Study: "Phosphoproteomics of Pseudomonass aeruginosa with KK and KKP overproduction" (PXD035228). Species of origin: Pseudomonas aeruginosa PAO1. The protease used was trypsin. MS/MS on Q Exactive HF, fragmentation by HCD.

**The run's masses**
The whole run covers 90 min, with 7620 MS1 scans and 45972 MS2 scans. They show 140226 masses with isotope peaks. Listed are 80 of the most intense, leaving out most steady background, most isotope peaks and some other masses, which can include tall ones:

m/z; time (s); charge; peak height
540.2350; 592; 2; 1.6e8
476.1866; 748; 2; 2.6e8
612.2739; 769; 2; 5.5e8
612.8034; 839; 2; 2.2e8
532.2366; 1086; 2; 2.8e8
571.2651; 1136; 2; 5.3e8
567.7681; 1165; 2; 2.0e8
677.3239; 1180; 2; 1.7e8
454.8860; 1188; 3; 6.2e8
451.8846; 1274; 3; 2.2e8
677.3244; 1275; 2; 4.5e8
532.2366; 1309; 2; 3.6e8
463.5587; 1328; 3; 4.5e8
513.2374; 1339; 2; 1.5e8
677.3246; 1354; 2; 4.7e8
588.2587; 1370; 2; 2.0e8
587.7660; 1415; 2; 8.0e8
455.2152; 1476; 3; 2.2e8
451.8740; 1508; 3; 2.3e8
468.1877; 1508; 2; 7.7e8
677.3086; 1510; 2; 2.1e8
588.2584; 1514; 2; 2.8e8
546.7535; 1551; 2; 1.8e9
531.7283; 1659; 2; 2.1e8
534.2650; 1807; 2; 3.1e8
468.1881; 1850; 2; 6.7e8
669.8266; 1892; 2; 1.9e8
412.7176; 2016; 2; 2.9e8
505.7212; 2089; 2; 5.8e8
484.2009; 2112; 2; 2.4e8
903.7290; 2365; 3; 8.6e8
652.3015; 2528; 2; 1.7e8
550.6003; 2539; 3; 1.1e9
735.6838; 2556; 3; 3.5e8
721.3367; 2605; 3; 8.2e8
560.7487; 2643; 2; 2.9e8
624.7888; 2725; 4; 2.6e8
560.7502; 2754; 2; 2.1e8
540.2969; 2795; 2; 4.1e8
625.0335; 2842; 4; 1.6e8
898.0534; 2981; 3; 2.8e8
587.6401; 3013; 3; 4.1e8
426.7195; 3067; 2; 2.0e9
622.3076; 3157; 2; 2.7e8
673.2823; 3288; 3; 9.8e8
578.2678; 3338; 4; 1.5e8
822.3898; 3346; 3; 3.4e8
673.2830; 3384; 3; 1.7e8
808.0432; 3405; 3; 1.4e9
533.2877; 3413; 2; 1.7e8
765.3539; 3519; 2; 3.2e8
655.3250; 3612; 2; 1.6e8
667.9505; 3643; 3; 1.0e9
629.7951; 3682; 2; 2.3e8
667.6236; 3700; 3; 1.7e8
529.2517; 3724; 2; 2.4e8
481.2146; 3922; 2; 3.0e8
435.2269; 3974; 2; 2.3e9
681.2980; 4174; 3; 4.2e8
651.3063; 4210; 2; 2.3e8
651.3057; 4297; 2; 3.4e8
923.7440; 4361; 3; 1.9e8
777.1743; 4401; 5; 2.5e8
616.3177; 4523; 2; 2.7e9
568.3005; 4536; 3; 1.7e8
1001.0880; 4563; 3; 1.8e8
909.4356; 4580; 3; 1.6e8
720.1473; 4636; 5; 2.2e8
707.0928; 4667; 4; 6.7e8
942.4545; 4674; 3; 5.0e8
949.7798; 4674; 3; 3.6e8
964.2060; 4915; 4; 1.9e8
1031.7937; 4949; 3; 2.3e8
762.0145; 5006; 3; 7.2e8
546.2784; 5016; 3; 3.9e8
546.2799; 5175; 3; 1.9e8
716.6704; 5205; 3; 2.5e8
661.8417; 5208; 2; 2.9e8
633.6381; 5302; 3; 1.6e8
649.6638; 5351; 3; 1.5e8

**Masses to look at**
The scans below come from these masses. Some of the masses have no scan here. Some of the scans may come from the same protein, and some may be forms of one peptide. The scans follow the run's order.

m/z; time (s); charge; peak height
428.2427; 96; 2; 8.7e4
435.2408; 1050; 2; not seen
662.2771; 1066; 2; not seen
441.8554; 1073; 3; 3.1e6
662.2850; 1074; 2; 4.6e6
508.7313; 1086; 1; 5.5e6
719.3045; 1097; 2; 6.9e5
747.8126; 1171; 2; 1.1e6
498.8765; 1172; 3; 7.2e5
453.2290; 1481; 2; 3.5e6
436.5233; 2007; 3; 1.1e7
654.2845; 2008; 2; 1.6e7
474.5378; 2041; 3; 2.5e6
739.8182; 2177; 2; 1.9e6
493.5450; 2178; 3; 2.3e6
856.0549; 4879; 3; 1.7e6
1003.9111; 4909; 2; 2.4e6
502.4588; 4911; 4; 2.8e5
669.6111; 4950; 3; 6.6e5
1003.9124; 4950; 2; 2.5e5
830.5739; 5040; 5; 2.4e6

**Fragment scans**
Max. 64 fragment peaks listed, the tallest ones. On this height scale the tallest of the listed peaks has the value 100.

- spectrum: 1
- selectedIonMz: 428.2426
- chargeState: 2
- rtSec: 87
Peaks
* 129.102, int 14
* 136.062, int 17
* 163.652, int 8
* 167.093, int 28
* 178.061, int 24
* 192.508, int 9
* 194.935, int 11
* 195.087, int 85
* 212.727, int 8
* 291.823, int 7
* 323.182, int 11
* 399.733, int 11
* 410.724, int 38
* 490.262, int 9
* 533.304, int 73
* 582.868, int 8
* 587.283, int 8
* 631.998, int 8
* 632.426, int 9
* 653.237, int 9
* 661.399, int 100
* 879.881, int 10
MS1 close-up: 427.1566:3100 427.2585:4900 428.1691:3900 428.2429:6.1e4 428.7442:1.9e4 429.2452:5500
Interpreted peaks: 533.30 -> y5 | 661.40 -> y6 | 399.73 -> y7++ | 195.09 -> b2 | 323.18 -> b3 | 167.09 -> a2
Candidate: GHKGLTSR
Confidence: fair
Other candidates: none in contention

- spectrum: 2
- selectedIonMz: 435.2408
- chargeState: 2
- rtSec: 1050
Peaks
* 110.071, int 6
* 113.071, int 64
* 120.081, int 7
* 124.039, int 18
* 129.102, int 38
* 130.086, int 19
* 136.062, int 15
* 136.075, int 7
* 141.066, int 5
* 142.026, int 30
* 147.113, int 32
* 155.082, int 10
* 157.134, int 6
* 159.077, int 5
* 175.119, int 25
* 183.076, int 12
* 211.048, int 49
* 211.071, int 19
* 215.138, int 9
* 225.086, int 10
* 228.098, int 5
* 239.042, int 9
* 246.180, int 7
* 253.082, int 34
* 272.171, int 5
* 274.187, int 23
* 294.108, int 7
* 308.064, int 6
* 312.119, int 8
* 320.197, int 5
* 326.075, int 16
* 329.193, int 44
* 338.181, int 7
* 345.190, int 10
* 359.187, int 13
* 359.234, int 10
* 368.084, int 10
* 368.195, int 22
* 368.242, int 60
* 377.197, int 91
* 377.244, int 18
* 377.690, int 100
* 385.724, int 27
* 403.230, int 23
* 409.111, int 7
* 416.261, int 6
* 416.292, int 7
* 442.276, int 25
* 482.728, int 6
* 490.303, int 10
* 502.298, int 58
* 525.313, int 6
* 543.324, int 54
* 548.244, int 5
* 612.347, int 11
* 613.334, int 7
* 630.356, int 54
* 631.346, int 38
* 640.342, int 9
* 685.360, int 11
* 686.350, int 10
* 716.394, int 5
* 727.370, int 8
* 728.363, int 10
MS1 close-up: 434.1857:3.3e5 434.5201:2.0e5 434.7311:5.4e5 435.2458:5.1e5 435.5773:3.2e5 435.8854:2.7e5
Interpreted peaks: nothing assigned
Candidate: none found

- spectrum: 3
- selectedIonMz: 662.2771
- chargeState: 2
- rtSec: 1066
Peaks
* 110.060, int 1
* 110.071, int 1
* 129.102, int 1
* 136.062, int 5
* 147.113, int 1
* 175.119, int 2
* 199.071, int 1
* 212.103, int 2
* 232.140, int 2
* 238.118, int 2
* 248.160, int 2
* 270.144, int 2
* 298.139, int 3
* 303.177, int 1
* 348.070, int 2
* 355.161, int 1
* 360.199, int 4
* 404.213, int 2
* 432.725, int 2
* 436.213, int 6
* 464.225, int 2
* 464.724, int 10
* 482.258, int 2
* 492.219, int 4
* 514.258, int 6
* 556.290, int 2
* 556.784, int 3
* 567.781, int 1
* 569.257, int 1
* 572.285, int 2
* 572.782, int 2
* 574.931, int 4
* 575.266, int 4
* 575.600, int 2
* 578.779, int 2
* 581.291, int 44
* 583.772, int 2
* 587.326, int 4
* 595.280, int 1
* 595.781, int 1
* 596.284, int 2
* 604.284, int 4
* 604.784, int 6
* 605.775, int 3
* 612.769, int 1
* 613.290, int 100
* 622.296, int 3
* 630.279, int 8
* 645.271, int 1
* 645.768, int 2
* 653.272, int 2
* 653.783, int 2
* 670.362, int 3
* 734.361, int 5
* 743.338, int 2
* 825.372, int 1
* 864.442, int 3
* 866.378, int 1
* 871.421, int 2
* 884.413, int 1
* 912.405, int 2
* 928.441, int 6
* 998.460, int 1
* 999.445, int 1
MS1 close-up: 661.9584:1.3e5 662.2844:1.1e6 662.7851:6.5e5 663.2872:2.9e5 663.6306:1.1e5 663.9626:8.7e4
Interpreted peaks: 175.12 -> y1 | 232.14 -> y2 | 303.18 -> y3 | 360.20 -> y4 | 587.33 -> y6 | 734.36 -> y7 | 871.42 -> y8 | 436.21 -> y8++ | 928.44 -> y9 | 464.72 -> y9++ | 514.26 -> y10++ | 578.78 -> y11++ | 670.36 -> y7-CH4SO | 404.21 -> y8-CH4SO++ | 864.44 -> y9-CH4SO | 432.73 -> y9-CH4SO++ | 482.26 -> y10-CH4SO++ | 199.07 -> b2-H3PO4 | 298.14 -> b3-H3PO4 | 355.16 -> b4-H3PO4 | 492.22 -> b5-H3PO4 | 866.38 -> b8-H3PO4 | 613.29 -> prec-H3PO4++ | 630.28 -> prec-CH4SO++ | 653.27 -> prec-H2O++ | 110.07 -> immonium H
Candidate: S(ph)EVGHM(ox)NLGAGR
Confidence: firm
Other candidates: none in contention

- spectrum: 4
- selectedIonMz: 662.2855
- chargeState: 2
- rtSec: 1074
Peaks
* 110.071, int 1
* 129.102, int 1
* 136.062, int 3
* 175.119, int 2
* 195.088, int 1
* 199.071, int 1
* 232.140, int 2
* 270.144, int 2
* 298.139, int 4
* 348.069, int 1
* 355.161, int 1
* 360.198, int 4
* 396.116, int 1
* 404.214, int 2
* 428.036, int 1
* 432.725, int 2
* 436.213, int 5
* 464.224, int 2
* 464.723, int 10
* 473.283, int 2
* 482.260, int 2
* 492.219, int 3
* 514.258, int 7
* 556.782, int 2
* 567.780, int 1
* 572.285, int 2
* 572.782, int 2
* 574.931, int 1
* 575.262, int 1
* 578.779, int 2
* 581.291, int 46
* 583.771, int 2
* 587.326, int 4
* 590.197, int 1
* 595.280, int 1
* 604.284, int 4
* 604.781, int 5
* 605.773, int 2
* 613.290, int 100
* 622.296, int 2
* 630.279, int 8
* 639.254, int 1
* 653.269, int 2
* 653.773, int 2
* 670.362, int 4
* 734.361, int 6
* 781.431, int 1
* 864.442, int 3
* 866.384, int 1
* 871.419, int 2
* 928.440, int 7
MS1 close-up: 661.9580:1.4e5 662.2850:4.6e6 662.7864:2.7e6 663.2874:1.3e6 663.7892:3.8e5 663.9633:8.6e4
The same precursor as scan 3 and at about the same time. Recurring here: that scan's y6, y7, y8, y8++, y9, y9++, y10++ and y11++.
Interpreted peaks: 175.12 -> y1 | 232.14 -> y2 | 360.20 -> y4 | 473.28 -> y5 | 587.33 -> y6 | 734.36 -> y7 | 871.42 -> y8 | 436.21 -> y8++ | 928.44 -> y9 | 464.72 -> y9++ | 514.26 -> y10++ | 578.78 -> y11++ | 396.12 -> b3 | 590.20 -> b5 | 670.36 -> y7-CH4SO | 404.21 -> y8-CH4SO++ | 864.44 -> y9-CH4SO | 432.73 -> y9-CH4SO++ | 482.26 -> y10-CH4SO++ | 199.07 -> b2-H3PO4 | 298.14 -> b3-H3PO4 | 355.16 -> b4-H3PO4 | 492.22 -> b5-H3PO4 | 639.25 -> b6-H3PO4 | 866.38 -> b8-H3PO4 | 613.29 -> prec-H3PO4++ | 630.28 -> prec-CH4SO++ | 653.27 -> prec-H2O++ | 195.09 -> internal GH | 110.07 -> immonium H | 653.77 -> prec-H2O++ iso1
Candidate: S(ph)EVGHM(ox)NLGAGR
Confidence: firm
Other candidates: none in contention

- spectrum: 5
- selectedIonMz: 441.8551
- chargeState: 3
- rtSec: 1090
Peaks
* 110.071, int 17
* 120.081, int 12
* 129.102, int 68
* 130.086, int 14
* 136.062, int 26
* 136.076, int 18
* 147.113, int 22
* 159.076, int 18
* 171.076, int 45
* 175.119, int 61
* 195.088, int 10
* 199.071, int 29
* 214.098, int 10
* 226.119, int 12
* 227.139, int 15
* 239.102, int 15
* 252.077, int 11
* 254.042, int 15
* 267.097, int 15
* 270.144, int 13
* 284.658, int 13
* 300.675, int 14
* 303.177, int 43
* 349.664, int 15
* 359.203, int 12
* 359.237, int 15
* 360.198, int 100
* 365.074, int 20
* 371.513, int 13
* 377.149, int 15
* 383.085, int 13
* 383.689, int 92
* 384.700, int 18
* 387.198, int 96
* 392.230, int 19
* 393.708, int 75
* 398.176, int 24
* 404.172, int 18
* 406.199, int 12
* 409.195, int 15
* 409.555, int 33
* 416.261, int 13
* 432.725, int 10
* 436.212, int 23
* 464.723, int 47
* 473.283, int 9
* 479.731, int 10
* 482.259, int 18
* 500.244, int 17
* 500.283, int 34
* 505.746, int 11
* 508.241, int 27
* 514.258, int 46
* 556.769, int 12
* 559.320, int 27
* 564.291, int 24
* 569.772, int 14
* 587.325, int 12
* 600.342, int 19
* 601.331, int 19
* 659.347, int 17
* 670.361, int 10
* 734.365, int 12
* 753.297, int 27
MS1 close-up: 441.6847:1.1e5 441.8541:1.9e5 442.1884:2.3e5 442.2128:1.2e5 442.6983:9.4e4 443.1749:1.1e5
Same neutral mass as scan 3, at another charge and at about the same time. Recurring here: scan 3's y1, y3, y4, y6, y7, y8++, y9++ and y10++.
Interpreted peaks: 175.12 -> y1 | 303.18 -> y3 | 360.20 -> y4 | 473.28 -> y5 | 587.33 -> y6 | 734.37 -> y7 | 436.21 -> y8++ | 464.72 -> y9++ | 514.26 -> y10++ | 670.36 -> y7-CH4SO | 432.73 -> y9-CH4SO++ | 482.26 -> y10-CH4SO++ | 505.75 -> y10-NH3++ | 569.77 -> y11-H2O++ | 199.07 -> b2-H3PO4 | 753.30 -> b7-H3PO4 | 377.15 -> b7-H3PO4++ | 409.20 -> prec-H3PO4+++ | 110.07 -> immonium H
Candidate: S(ph)EVGHM(ox)NLGAGR
Confidence: firm
Other candidates: none in contention

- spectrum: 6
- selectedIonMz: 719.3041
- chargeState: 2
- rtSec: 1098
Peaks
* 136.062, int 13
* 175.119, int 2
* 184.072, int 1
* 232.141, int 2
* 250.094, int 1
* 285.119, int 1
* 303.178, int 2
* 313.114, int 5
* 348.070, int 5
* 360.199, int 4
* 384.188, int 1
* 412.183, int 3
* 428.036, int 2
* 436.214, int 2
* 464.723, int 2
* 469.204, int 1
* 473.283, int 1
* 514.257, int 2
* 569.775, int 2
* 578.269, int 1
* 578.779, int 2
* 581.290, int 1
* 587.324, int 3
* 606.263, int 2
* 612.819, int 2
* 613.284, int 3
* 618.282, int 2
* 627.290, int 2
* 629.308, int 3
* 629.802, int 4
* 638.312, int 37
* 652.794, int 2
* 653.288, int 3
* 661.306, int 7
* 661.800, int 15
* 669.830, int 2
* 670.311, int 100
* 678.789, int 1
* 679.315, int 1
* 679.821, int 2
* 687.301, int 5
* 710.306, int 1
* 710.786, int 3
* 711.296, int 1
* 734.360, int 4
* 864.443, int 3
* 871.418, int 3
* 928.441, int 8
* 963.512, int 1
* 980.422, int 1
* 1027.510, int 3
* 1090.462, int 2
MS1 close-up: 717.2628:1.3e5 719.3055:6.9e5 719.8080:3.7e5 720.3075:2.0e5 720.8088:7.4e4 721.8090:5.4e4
Against scan 4, this peptide measures about 114.04 Da heavier. Shared peaks include scan 4's y6, y7, y8, y8++, y9, y9++, y10++ and y11++.
Interpreted peaks: 175.12 -> y1 | 232.14 -> y2 | 303.18 -> y3 | 360.20 -> y4 | 473.28 -> y5 | 587.32 -> y6 | 734.36 -> y7 | 871.42 -> y8 | 436.21 -> y8++ | 928.44 -> y9 | 464.72 -> y9++ | 1027.51 -> y10 | 514.26 -> y10++ | 578.78 -> y11++ | 864.44 -> y9-CH4SO | 963.51 -> y10-CH4SO | 569.78 -> y11-H2O++ | 613.28 -> y12-H3PO4++ | 184.07 -> b2-H3PO4 | 313.11 -> b3-H3PO4 | 412.18 -> b4-H3PO4 | 469.20 -> b5-H3PO4 | 606.26 -> b6-H3PO4 | 980.42 -> b9-H3PO4 | 670.31 -> prec-H3PO4++ | 687.30 -> prec-CH4SO++ | 710.79 -> prec-NH3++
Candidate: NS(ph)EVGHM(ox)NLGAGR
Confidence: firm
Other candidates: none in contention

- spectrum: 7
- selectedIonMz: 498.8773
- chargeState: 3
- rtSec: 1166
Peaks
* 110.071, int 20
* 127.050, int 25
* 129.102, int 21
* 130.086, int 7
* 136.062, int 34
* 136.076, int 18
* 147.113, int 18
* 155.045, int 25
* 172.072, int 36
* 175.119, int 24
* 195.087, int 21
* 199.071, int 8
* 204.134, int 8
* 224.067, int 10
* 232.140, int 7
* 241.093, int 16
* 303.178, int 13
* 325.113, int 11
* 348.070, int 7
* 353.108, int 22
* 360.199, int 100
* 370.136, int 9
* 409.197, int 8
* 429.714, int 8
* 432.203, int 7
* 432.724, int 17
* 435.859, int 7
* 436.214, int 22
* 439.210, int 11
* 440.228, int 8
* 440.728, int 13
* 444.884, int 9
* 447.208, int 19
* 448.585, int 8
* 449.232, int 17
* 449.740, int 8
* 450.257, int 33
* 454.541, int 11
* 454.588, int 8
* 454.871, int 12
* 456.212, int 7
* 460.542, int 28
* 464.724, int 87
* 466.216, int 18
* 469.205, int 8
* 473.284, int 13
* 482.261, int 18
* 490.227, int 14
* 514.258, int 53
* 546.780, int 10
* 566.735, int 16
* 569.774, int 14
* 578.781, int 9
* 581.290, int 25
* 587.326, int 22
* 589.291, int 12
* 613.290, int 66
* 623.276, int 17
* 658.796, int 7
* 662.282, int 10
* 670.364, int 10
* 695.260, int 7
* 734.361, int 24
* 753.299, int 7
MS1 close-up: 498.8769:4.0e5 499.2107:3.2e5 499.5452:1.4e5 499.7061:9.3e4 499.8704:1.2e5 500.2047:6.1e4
Relative to scan 6, this peptide measures about 57.02 Da heavier. Shared peaks include that scan's y4, y5, y6, y7, y8++, y9++, y10++ and y11++.
Interpreted peaks: 175.12 -> y1 | 232.14 -> y2 | 303.18 -> y3 | 360.20 -> y4 | 473.28 -> y5 | 587.33 -> y6 | 734.36 -> y7 | 436.21 -> y8++ | 464.72 -> y9++ | 514.26 -> y10++ | 578.78 -> y11++ | 662.28 -> y12++ | 172.07 -> b2 | 670.36 -> y7-CH4SO | 432.72 -> y9-CH4SO++ | 456.21 -> y9-NH3++ | 482.26 -> y10-CH4SO++ | 546.78 -> y11-CH4SO++ | 569.77 -> y11-H2O++ | 613.29 -> y12-H3PO4++ | 155.05 -> b2-NH3 | 241.09 -> b3-H3PO4 | 370.14 -> b4-H3PO4 | 469.21 -> b5-H3PO4 | 466.22 -> prec-H3PO4+++ | 195.09 -> internal GH | 110.07 -> immonium H
Candidate: GNS(ph)EVGHM(ox)NLGAGR
Confidence: firm
Other candidates: none in contention

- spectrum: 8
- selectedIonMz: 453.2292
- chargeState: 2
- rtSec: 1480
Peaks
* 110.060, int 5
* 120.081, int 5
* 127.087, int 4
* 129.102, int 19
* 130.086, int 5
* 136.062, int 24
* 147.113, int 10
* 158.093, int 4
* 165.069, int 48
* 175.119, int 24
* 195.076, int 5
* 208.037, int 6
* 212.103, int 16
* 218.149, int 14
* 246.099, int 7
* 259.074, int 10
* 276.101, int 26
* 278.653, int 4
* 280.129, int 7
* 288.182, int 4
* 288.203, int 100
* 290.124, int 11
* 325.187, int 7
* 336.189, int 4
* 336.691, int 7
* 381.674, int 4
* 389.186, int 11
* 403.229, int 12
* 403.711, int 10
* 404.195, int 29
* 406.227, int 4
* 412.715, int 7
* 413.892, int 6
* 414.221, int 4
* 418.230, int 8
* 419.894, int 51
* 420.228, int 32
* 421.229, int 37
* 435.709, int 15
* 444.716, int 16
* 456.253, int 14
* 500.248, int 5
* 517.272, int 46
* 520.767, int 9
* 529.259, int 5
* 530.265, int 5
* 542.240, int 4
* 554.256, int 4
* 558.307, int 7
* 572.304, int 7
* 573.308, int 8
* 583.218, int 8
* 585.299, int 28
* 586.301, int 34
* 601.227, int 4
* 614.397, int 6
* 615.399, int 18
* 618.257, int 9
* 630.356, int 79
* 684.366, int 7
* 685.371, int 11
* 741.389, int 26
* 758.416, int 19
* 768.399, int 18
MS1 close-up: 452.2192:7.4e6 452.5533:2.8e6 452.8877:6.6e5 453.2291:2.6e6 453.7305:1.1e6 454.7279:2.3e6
Interpreted peaks: 175.12 -> y1 | 288.20 -> y2 | 403.23 -> y3 | 517.27 -> y4 | 630.36 -> y5 | 758.42 -> y6 | 276.10 -> b2 | 389.19 -> b3 | 618.26 -> b5 | 158.09 -> y1-NH3 | 500.25 -> y4-NH3 | 741.39 -> y6-NH3 | 212.10 -> b2-CH4SO | 259.07 -> b2-NH3 | 325.19 -> b3-CH4SO | 554.26 -> b5-CH4SO | 601.23 -> b5-NH3 | 421.23 -> prec-CH4SO++ | 444.72 -> prec-NH3++
Candidate: M(ox)QLNDLR
Confidence: firm
Other candidates: none in contention

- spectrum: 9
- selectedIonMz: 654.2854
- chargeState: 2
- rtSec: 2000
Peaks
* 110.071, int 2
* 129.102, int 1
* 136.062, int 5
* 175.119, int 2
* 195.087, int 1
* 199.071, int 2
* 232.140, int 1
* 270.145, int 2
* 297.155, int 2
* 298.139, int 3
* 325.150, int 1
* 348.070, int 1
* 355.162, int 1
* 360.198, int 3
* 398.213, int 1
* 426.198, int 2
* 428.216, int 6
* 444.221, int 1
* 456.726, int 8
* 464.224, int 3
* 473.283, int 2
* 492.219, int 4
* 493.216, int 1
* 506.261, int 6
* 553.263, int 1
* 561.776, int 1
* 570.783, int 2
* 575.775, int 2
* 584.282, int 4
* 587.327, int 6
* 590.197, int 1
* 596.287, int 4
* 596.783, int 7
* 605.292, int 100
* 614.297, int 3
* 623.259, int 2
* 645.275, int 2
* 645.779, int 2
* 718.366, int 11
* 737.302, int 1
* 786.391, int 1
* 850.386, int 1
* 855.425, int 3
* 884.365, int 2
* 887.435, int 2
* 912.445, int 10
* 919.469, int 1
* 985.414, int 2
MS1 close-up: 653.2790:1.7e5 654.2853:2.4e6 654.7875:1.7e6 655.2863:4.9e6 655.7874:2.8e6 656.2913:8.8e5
Against scan 3, this peptide measures about 15.98 Da lighter. Shared peaks include scan 3's y1, y2, y4 and y6. Shifted by that mass, divided by the ion's charge: scan 3's y7 to 718.37, y8 to 855.43, y8++ to 428.22, y9 to 912.45, y9++ to 456.73.
Interpreted peaks: 175.12 -> y1 | 232.14 -> y2 | 360.20 -> y4 | 473.28 -> y5 | 587.33 -> y6 | 718.37 -> y7 | 855.43 -> y8 | 428.22 -> y8++ | 912.45 -> y9 | 456.73 -> y9++ | 506.26 -> y10++ | 570.78 -> y11++ | 590.20 -> b5 | 561.78 -> y11-H2O++ | 199.07 -> b2-H3PO4 | 298.14 -> b3-H3PO4 | 355.16 -> b4-H3PO4 | 492.22 -> b5-H3PO4 | 623.26 -> b6-H3PO4 | 737.30 -> b7-H3PO4 | 850.39 -> b8-H3PO4 | 605.29 -> prec-H3PO4++ | 645.28 -> prec-H2O++ | 195.09 -> internal GH | 110.07 -> immonium H | 645.78 -> prec-H2O++ iso1
Candidate: S(ph)EVGHMNLGAGR
Confidence: firm
Other candidates: none in contention

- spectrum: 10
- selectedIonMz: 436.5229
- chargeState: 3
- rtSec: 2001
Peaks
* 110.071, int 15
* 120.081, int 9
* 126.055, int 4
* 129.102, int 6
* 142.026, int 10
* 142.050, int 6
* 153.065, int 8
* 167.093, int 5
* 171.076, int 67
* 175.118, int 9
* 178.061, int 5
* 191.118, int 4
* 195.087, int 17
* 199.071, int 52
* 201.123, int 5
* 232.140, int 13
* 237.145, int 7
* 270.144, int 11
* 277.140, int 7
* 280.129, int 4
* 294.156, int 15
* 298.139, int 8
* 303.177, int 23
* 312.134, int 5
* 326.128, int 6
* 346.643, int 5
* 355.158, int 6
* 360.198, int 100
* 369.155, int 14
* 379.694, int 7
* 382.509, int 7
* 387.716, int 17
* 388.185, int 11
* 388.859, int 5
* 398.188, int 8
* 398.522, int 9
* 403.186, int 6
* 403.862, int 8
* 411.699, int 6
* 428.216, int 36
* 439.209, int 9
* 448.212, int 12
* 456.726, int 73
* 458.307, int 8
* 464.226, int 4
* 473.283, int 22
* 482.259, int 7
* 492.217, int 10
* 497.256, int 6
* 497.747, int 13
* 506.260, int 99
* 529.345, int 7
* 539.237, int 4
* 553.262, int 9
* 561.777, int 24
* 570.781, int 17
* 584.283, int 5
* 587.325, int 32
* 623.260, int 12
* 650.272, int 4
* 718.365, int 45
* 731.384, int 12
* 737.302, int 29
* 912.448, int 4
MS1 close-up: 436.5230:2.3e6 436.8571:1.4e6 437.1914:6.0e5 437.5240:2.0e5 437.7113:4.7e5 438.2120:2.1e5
Same neutral mass as scan 9, at another charge and at about the same time. The peaks in common include scan 9's y5, y6, y7, y8++, y9, y9++, y10++ and y11++.
Interpreted peaks: 175.12 -> y1 | 232.14 -> y2 | 303.18 -> y3 | 360.20 -> y4 | 473.28 -> y5 | 237.15 -> y5++ | 587.33 -> y6 | 718.37 -> y7 | 428.22 -> y8++ | 912.45 -> y9 | 456.73 -> y9++ | 506.26 -> y10++ | 570.78 -> y11++ | 448.21 -> y9-NH3++ | 497.75 -> y10-NH3++ | 561.78 -> y11-H2O++ | 199.07 -> b2-H3PO4 | 298.14 -> b3-H3PO4 | 355.16 -> b4-H3PO4 | 492.22 -> b5-H3PO4 | 623.26 -> b6-H3PO4 | 312.13 -> b6-H3PO4++ | 737.30 -> b7-H3PO4 | 369.16 -> b7-H3PO4++ | 403.86 -> prec-H3PO4+++ | 167.09 -> internal GH-CO | 195.09 -> internal GH | 294.16 -> internal VGH | 326.13 -> internal GHM | 110.07 -> immonium H
Candidate: S(ph)EVGHMNLGAGR
Confidence: firm
Other candidates: none in contention

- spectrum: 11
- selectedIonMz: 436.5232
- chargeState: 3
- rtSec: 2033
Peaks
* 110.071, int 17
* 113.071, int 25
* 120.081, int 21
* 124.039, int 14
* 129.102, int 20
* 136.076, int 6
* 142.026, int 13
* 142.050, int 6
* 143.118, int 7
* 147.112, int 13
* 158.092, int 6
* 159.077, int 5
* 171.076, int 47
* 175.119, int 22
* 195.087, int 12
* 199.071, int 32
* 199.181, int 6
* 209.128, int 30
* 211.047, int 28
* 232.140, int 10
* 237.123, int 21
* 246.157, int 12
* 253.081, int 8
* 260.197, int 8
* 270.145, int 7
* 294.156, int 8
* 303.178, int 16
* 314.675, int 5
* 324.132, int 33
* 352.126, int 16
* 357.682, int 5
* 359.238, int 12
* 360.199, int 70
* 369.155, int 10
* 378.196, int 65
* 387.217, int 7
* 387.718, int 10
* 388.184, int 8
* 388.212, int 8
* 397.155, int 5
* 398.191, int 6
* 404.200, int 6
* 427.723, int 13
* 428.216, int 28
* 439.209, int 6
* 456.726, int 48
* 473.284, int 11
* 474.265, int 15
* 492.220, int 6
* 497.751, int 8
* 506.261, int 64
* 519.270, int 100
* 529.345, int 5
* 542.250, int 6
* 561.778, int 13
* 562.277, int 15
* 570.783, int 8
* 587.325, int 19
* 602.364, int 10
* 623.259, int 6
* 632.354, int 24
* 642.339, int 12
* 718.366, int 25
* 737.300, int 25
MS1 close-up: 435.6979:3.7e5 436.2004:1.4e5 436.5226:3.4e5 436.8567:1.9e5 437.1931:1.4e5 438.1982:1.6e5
The same precursor as scan 10. Recurring here: scan 10's y4, y5, y6, y7, y8++, y9++, y10++ and y11++.
Interpreted peaks: 175.12 -> y1 | 232.14 -> y2 | 303.18 -> y3 | 360.20 -> y4 | 473.28 -> y5 | 587.33 -> y6 | 718.37 -> y7 | 428.22 -> y8++ | 456.73 -> y9++ | 506.26 -> y10++ | 570.78 -> y11++ | 158.09 -> y1-NH3 | 497.75 -> y10-NH3++ | 561.78 -> y11-H2O++ | 199.07 -> b2-H3PO4 | 492.22 -> b5-H3PO4 | 623.26 -> b6-H3PO4 | 737.30 -> b7-H3PO4 | 369.16 -> b7-H3PO4++ | 294.16 -> internal VGH | 110.07 -> immonium H | 562.28 -> y11-H2O++ iso1
Candidate: S(ph)EVGHMNLGAGR
Confidence: firm
Other candidates: none in contention

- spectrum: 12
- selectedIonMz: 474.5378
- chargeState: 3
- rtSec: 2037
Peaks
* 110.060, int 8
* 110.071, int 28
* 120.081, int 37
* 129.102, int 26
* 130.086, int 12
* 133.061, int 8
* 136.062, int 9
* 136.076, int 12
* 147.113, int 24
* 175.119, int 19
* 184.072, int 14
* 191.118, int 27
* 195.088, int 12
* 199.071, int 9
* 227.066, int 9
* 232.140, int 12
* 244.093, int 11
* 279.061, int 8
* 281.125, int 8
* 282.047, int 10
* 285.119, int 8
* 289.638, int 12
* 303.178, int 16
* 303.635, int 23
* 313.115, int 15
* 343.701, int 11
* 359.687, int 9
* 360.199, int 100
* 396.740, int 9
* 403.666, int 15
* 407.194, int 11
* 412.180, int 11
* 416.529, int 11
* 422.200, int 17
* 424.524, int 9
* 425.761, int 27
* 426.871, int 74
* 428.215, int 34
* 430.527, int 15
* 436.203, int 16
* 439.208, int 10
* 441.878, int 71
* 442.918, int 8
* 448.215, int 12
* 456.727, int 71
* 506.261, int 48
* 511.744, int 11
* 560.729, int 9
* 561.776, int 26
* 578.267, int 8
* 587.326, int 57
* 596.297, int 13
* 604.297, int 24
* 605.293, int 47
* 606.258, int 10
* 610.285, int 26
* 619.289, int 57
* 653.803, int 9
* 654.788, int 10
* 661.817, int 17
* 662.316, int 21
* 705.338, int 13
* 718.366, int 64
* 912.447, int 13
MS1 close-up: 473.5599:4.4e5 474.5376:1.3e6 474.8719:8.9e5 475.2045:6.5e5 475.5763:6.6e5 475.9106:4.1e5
Against scan 6, the neutral mass is about 16.00 Da lighter. Recurring here: scan 6's y1, y2, y3, y4 and y6. Shifted by that mass, divided by the ion's charge: that scan's y7 to 718.37, y8++ to 428.22, y9 to 912.45, y9++ to 456.73, y10++ to 506.26.
Interpreted peaks: 175.12 -> y1 | 232.14 -> y2 | 303.18 -> y3 | 360.20 -> y4 | 587.33 -> y6 | 718.37 -> y7 | 359.69 -> y7++ | 428.22 -> y8++ | 912.45 -> y9 | 456.73 -> y9++ | 506.26 -> y10++ | 282.05 -> b2 | 448.22 -> y9-NH3++ | 561.78 -> y11-H2O++ | 605.29 -> y12-H3PO4++ | 184.07 -> b2-H3PO4 | 313.12 -> b3-H3PO4 | 412.18 -> b4-H3PO4 | 606.26 -> b6-H3PO4 | 303.64 -> b6-H3PO4++ | 441.88 -> prec-H3PO4+++ | 195.09 -> internal GH | 110.07 -> immonium H
Candidate: NS(ph)EVGHMNLGAGR
Confidence: firm
Other candidates: none in contention

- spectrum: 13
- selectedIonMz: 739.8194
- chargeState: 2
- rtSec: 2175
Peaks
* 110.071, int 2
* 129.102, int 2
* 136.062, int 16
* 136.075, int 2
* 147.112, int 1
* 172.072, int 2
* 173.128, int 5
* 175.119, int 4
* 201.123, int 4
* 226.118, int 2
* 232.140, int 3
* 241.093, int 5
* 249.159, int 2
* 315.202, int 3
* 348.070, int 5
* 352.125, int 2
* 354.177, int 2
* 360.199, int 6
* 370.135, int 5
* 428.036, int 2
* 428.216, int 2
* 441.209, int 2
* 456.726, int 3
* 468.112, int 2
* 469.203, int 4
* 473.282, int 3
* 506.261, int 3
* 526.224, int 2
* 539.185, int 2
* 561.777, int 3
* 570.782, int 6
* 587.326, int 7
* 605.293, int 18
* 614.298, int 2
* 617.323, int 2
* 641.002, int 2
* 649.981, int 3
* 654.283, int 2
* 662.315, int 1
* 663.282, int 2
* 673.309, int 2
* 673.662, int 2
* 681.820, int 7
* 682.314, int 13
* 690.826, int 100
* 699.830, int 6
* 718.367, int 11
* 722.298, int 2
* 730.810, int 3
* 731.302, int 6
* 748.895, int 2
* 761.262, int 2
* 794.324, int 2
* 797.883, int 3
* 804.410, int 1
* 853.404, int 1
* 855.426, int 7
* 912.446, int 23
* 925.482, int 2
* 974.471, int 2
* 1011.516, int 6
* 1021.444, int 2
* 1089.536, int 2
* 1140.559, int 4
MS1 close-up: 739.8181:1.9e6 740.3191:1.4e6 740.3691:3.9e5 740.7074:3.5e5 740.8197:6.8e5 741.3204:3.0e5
Compared with scan 7, this peptide measures about 15.99 Da lighter. Shared peaks include that scan's b2, y1, y2, y4, y5 and y6. Shifted by that mass, divided by the ion's charge: that scan's y7 to 718.37, y8++ to 428.22, y9++ to 456.73, y10++ to 506.26, y11++ to 570.78.
Interpreted peaks: 175.12 -> y1 | 232.14 -> y2 | 360.20 -> y4 | 473.28 -> y5 | 587.33 -> y6 | 718.37 -> y7 | 855.43 -> y8 | 428.22 -> y8++ | 912.45 -> y9 | 456.73 -> y9++ | 1011.52 -> y10 | 506.26 -> y10++ | 1140.56 -> y11 | 570.78 -> y11++ | 654.28 -> y12++ | 172.07 -> b2 | 468.11 -> b4 | 761.26 -> b7 | 561.78 -> y11-H2O++ | 605.29 -> y12-H3PO4++ | 662.32 -> y13-H3PO4++ | 241.09 -> b3-H3PO4 | 370.14 -> b4-H3PO4 | 469.20 -> b5-H3PO4 | 526.22 -> b6-H3PO4 | 663.28 -> b7-H3PO4 | 794.32 -> b8-H3PO4 | 1021.44 -> b10-H3PO4 | 690.83 -> prec-H3PO4++ | 730.81 -> prec-H2O++ | 731.30 -> prec-NH3++ | 110.07 -> immonium H
Candidate: GNS(ph)EVGHMNLGAGR
Confidence: firm
Other candidates: none in contention

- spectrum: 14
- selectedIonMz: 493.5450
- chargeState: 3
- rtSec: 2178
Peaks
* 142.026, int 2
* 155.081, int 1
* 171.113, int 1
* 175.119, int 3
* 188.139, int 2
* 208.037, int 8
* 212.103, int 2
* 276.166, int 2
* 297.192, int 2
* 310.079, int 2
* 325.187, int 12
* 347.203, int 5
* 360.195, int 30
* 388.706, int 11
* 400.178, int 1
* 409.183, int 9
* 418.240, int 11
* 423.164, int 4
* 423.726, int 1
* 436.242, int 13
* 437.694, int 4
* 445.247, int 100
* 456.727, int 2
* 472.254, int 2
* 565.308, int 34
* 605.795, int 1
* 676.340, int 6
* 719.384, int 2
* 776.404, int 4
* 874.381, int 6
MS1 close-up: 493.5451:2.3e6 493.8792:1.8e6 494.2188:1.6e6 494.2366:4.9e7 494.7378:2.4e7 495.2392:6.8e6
Interpreted peaks: 175.12 -> y1 | 360.20 -> y4 | 456.73 -> y9++
Candidate: GNS(ph)EVGHMNLGAGR
Confidence: tentative
Other candidates: none in contention

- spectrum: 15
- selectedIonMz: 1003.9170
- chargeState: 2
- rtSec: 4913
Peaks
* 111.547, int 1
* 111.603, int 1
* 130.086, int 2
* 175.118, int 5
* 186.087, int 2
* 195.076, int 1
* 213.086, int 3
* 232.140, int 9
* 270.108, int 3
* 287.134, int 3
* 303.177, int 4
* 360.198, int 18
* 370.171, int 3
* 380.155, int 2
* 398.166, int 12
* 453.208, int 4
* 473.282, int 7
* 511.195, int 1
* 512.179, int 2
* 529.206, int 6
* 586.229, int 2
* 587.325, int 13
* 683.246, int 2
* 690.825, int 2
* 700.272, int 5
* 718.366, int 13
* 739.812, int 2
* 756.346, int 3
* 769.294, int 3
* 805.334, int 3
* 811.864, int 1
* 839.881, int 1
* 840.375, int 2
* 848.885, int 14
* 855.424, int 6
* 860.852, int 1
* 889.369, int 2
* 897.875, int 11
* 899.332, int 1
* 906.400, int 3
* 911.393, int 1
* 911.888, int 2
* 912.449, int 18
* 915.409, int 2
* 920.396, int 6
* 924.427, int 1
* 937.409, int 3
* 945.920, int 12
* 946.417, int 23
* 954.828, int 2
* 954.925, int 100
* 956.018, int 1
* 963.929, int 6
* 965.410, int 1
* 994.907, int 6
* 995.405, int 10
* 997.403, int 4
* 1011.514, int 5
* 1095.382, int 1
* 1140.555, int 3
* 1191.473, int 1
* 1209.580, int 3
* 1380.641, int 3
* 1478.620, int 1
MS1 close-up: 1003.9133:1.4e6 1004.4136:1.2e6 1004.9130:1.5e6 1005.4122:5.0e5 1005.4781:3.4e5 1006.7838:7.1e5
Against scan 13, the neutral mass is about 528.20 Da heavier. Recurring here: scan 13's y4, y5, y6, y7, y8, y9, y10 and y11. Moved by the same mass: scan 13's b2 to 700.27 (b7 here).
Interpreted peaks: 175.12 -> y1 | 232.14 -> y2 | 303.18 -> y3 | 360.20 -> y4 | 473.28 -> y5 | 587.33 -> y6 | 718.37 -> y7 | 855.42 -> y8 | 912.45 -> y9 | 1011.51 -> y10 | 1140.56 -> y11 | 1478.62 -> y14 | 739.81 -> y14++ | 805.33 -> y15++ | 897.88 -> y17++ | 213.09 -> b2 | 270.11 -> b3 | 398.17 -> b4 | 529.21 -> b5 | 586.23 -> b6 | 700.27 -> b7 | 1095.38 -> b10 | 1209.58 -> y12-H3PO4 | 1380.64 -> y14-H3PO4 | 690.83 -> y14-H3PO4++ | 756.35 -> y15-H3PO4++ | 860.85 -> y16-NH3++ | 848.89 -> y17-H3PO4++ | 906.40 -> y18-H3PO4++ | 195.08 -> b2-H2O | 380.16 -> b4-H2O | 511.20 -> b5-H2O | 512.18 -> b5-NH3 | 683.25 -> b7-NH3 | 769.29 -> b8-H3PO4 | 997.40 -> b10-H3PO4 | 1191.47 -> b12-H3PO4 | 370.17 -> a4 | 954.93 -> prec-H3PO4++ | 994.91 -> prec-H2O++ | 995.41 -> prec-NH3++ | 186.09 -> internal GQ
Candidate: PDGQMGNS(ph)EVGHMNLGAGR
Confidence: firm
Other candidates: none in contention

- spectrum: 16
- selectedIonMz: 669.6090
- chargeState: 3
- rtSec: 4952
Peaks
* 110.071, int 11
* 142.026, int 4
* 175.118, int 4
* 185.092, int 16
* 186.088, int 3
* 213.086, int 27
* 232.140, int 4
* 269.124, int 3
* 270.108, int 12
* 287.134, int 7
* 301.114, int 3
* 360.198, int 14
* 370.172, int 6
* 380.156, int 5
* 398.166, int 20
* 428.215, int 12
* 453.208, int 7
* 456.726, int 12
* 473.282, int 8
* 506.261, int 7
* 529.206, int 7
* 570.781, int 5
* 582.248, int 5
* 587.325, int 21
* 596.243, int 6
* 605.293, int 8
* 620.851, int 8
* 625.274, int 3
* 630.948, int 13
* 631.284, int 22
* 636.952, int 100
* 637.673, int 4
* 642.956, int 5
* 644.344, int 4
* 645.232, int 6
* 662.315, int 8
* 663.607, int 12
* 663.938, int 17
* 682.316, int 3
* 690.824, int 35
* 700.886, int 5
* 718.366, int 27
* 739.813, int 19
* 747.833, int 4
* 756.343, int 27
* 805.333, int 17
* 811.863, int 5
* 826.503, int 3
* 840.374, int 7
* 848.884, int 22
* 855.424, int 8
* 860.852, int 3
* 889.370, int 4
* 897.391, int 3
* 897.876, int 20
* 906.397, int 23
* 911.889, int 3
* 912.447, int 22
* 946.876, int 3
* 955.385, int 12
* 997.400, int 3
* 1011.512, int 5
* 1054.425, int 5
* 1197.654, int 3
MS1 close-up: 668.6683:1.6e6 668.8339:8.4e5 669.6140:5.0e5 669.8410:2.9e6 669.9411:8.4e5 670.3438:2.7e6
Same neutral mass as scan 15, in a different charge state. The peaks in common include that scan's y6, y7, y8, y9, y10, y14++, y15++ and y17++.
Interpreted peaks: 175.12 -> y1 | 232.14 -> y2 | 360.20 -> y4 | 473.28 -> y5 | 587.33 -> y6 | 718.37 -> y7 | 855.42 -> y8 | 428.22 -> y8++ | 912.45 -> y9 | 456.73 -> y9++ | 1011.51 -> y10 | 506.26 -> y10++ | 570.78 -> y11++ | 739.81 -> y14++ | 805.33 -> y15++ | 897.88 -> y17++ | 955.39 -> y18++ | 213.09 -> b2 | 270.11 -> b3 | 398.17 -> b4 | 529.21 -> b5 | 645.23 -> b12++ | 605.29 -> y12-H3PO4++ | 662.32 -> y13-H3PO4++ | 690.82 -> y14-H3PO4++ | 756.34 -> y15-H3PO4++ | 860.85 -> y16-NH3++ | 848.88 -> y17-H3PO4++ | 906.40 -> y18-H3PO4++ | 946.88 -> y18-NH3++ | 380.16 -> b4-H2O | 997.40 -> b10-H3PO4 | 1054.43 -> b11-H3PO4 | 596.24 -> b12-H3PO4++ | 185.09 -> a2 | 370.17 -> a4 | 636.95 -> prec-H3PO4+++ | 663.61 -> prec-H2O+++ | 663.94 -> prec-NH3+++ | 186.09 -> internal GQ | 301.11 -> internal DGQ | 110.07 -> immonium H
Candidate: PDGQMGNS(ph)EVGHMNLGAGR
Confidence: firm
Other candidates: none in contention

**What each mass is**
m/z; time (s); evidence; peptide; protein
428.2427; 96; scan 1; GHKGLTSR (uncertain); rplO, if the peptide is right
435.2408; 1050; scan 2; not assigned; -
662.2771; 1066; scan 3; S(ph)EVGHM(ox)NLGAGR; gpmI
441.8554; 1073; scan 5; S(ph)EVGHM(ox)NLGAGR; gpmI
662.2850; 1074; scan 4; S(ph)EVGHM(ox)NLGAGR; gpmI
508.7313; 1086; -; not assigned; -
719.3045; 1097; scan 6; NS(ph)EVGHM(ox)NLGAGR; gpmI
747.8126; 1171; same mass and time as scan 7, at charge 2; GNS(ph)EVGHM(ox)NLGAGR; gpmI
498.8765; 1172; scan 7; GNS(ph)EVGHM(ox)NLGAGR; gpmI
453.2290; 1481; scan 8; M(ox)QLNDLR; rplO
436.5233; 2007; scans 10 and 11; S(ph)EVGHMNLGAGR; gpmI
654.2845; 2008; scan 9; S(ph)EVGHMNLGAGR; gpmI
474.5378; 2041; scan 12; NS(ph)EVGHMNLGAGR; gpmI
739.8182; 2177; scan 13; GNS(ph)EVGHMNLGAGR; gpmI
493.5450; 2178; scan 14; GNS(ph)EVGHMNLGAGR (only a guess); gpmI, if the peptide is right
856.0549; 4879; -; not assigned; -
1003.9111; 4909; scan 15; PDGQMGNS(ph)EVGHMNLGAGR; gpmI
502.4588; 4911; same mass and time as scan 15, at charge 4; PDGQMGNS(ph)EVGHMNLGAGR; gpmI
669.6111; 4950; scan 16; PDGQMGNS(ph)EVGHMNLGAGR; gpmI
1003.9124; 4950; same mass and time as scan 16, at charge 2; PDGQMGNS(ph)EVGHMNLGAGR; gpmI
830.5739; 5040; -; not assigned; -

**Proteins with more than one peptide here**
- Scans 3, 4, 5, 6, 7, 9, 10, 11, 12, 13, 15 and 16: 4 peptides of 2,3-bisphosphoglycerate-independent phosphoglycerate mutase (gpmI, Q9HU53). These scans cover residues 57-75 of its 515 residues. Scan 14 may belong here too.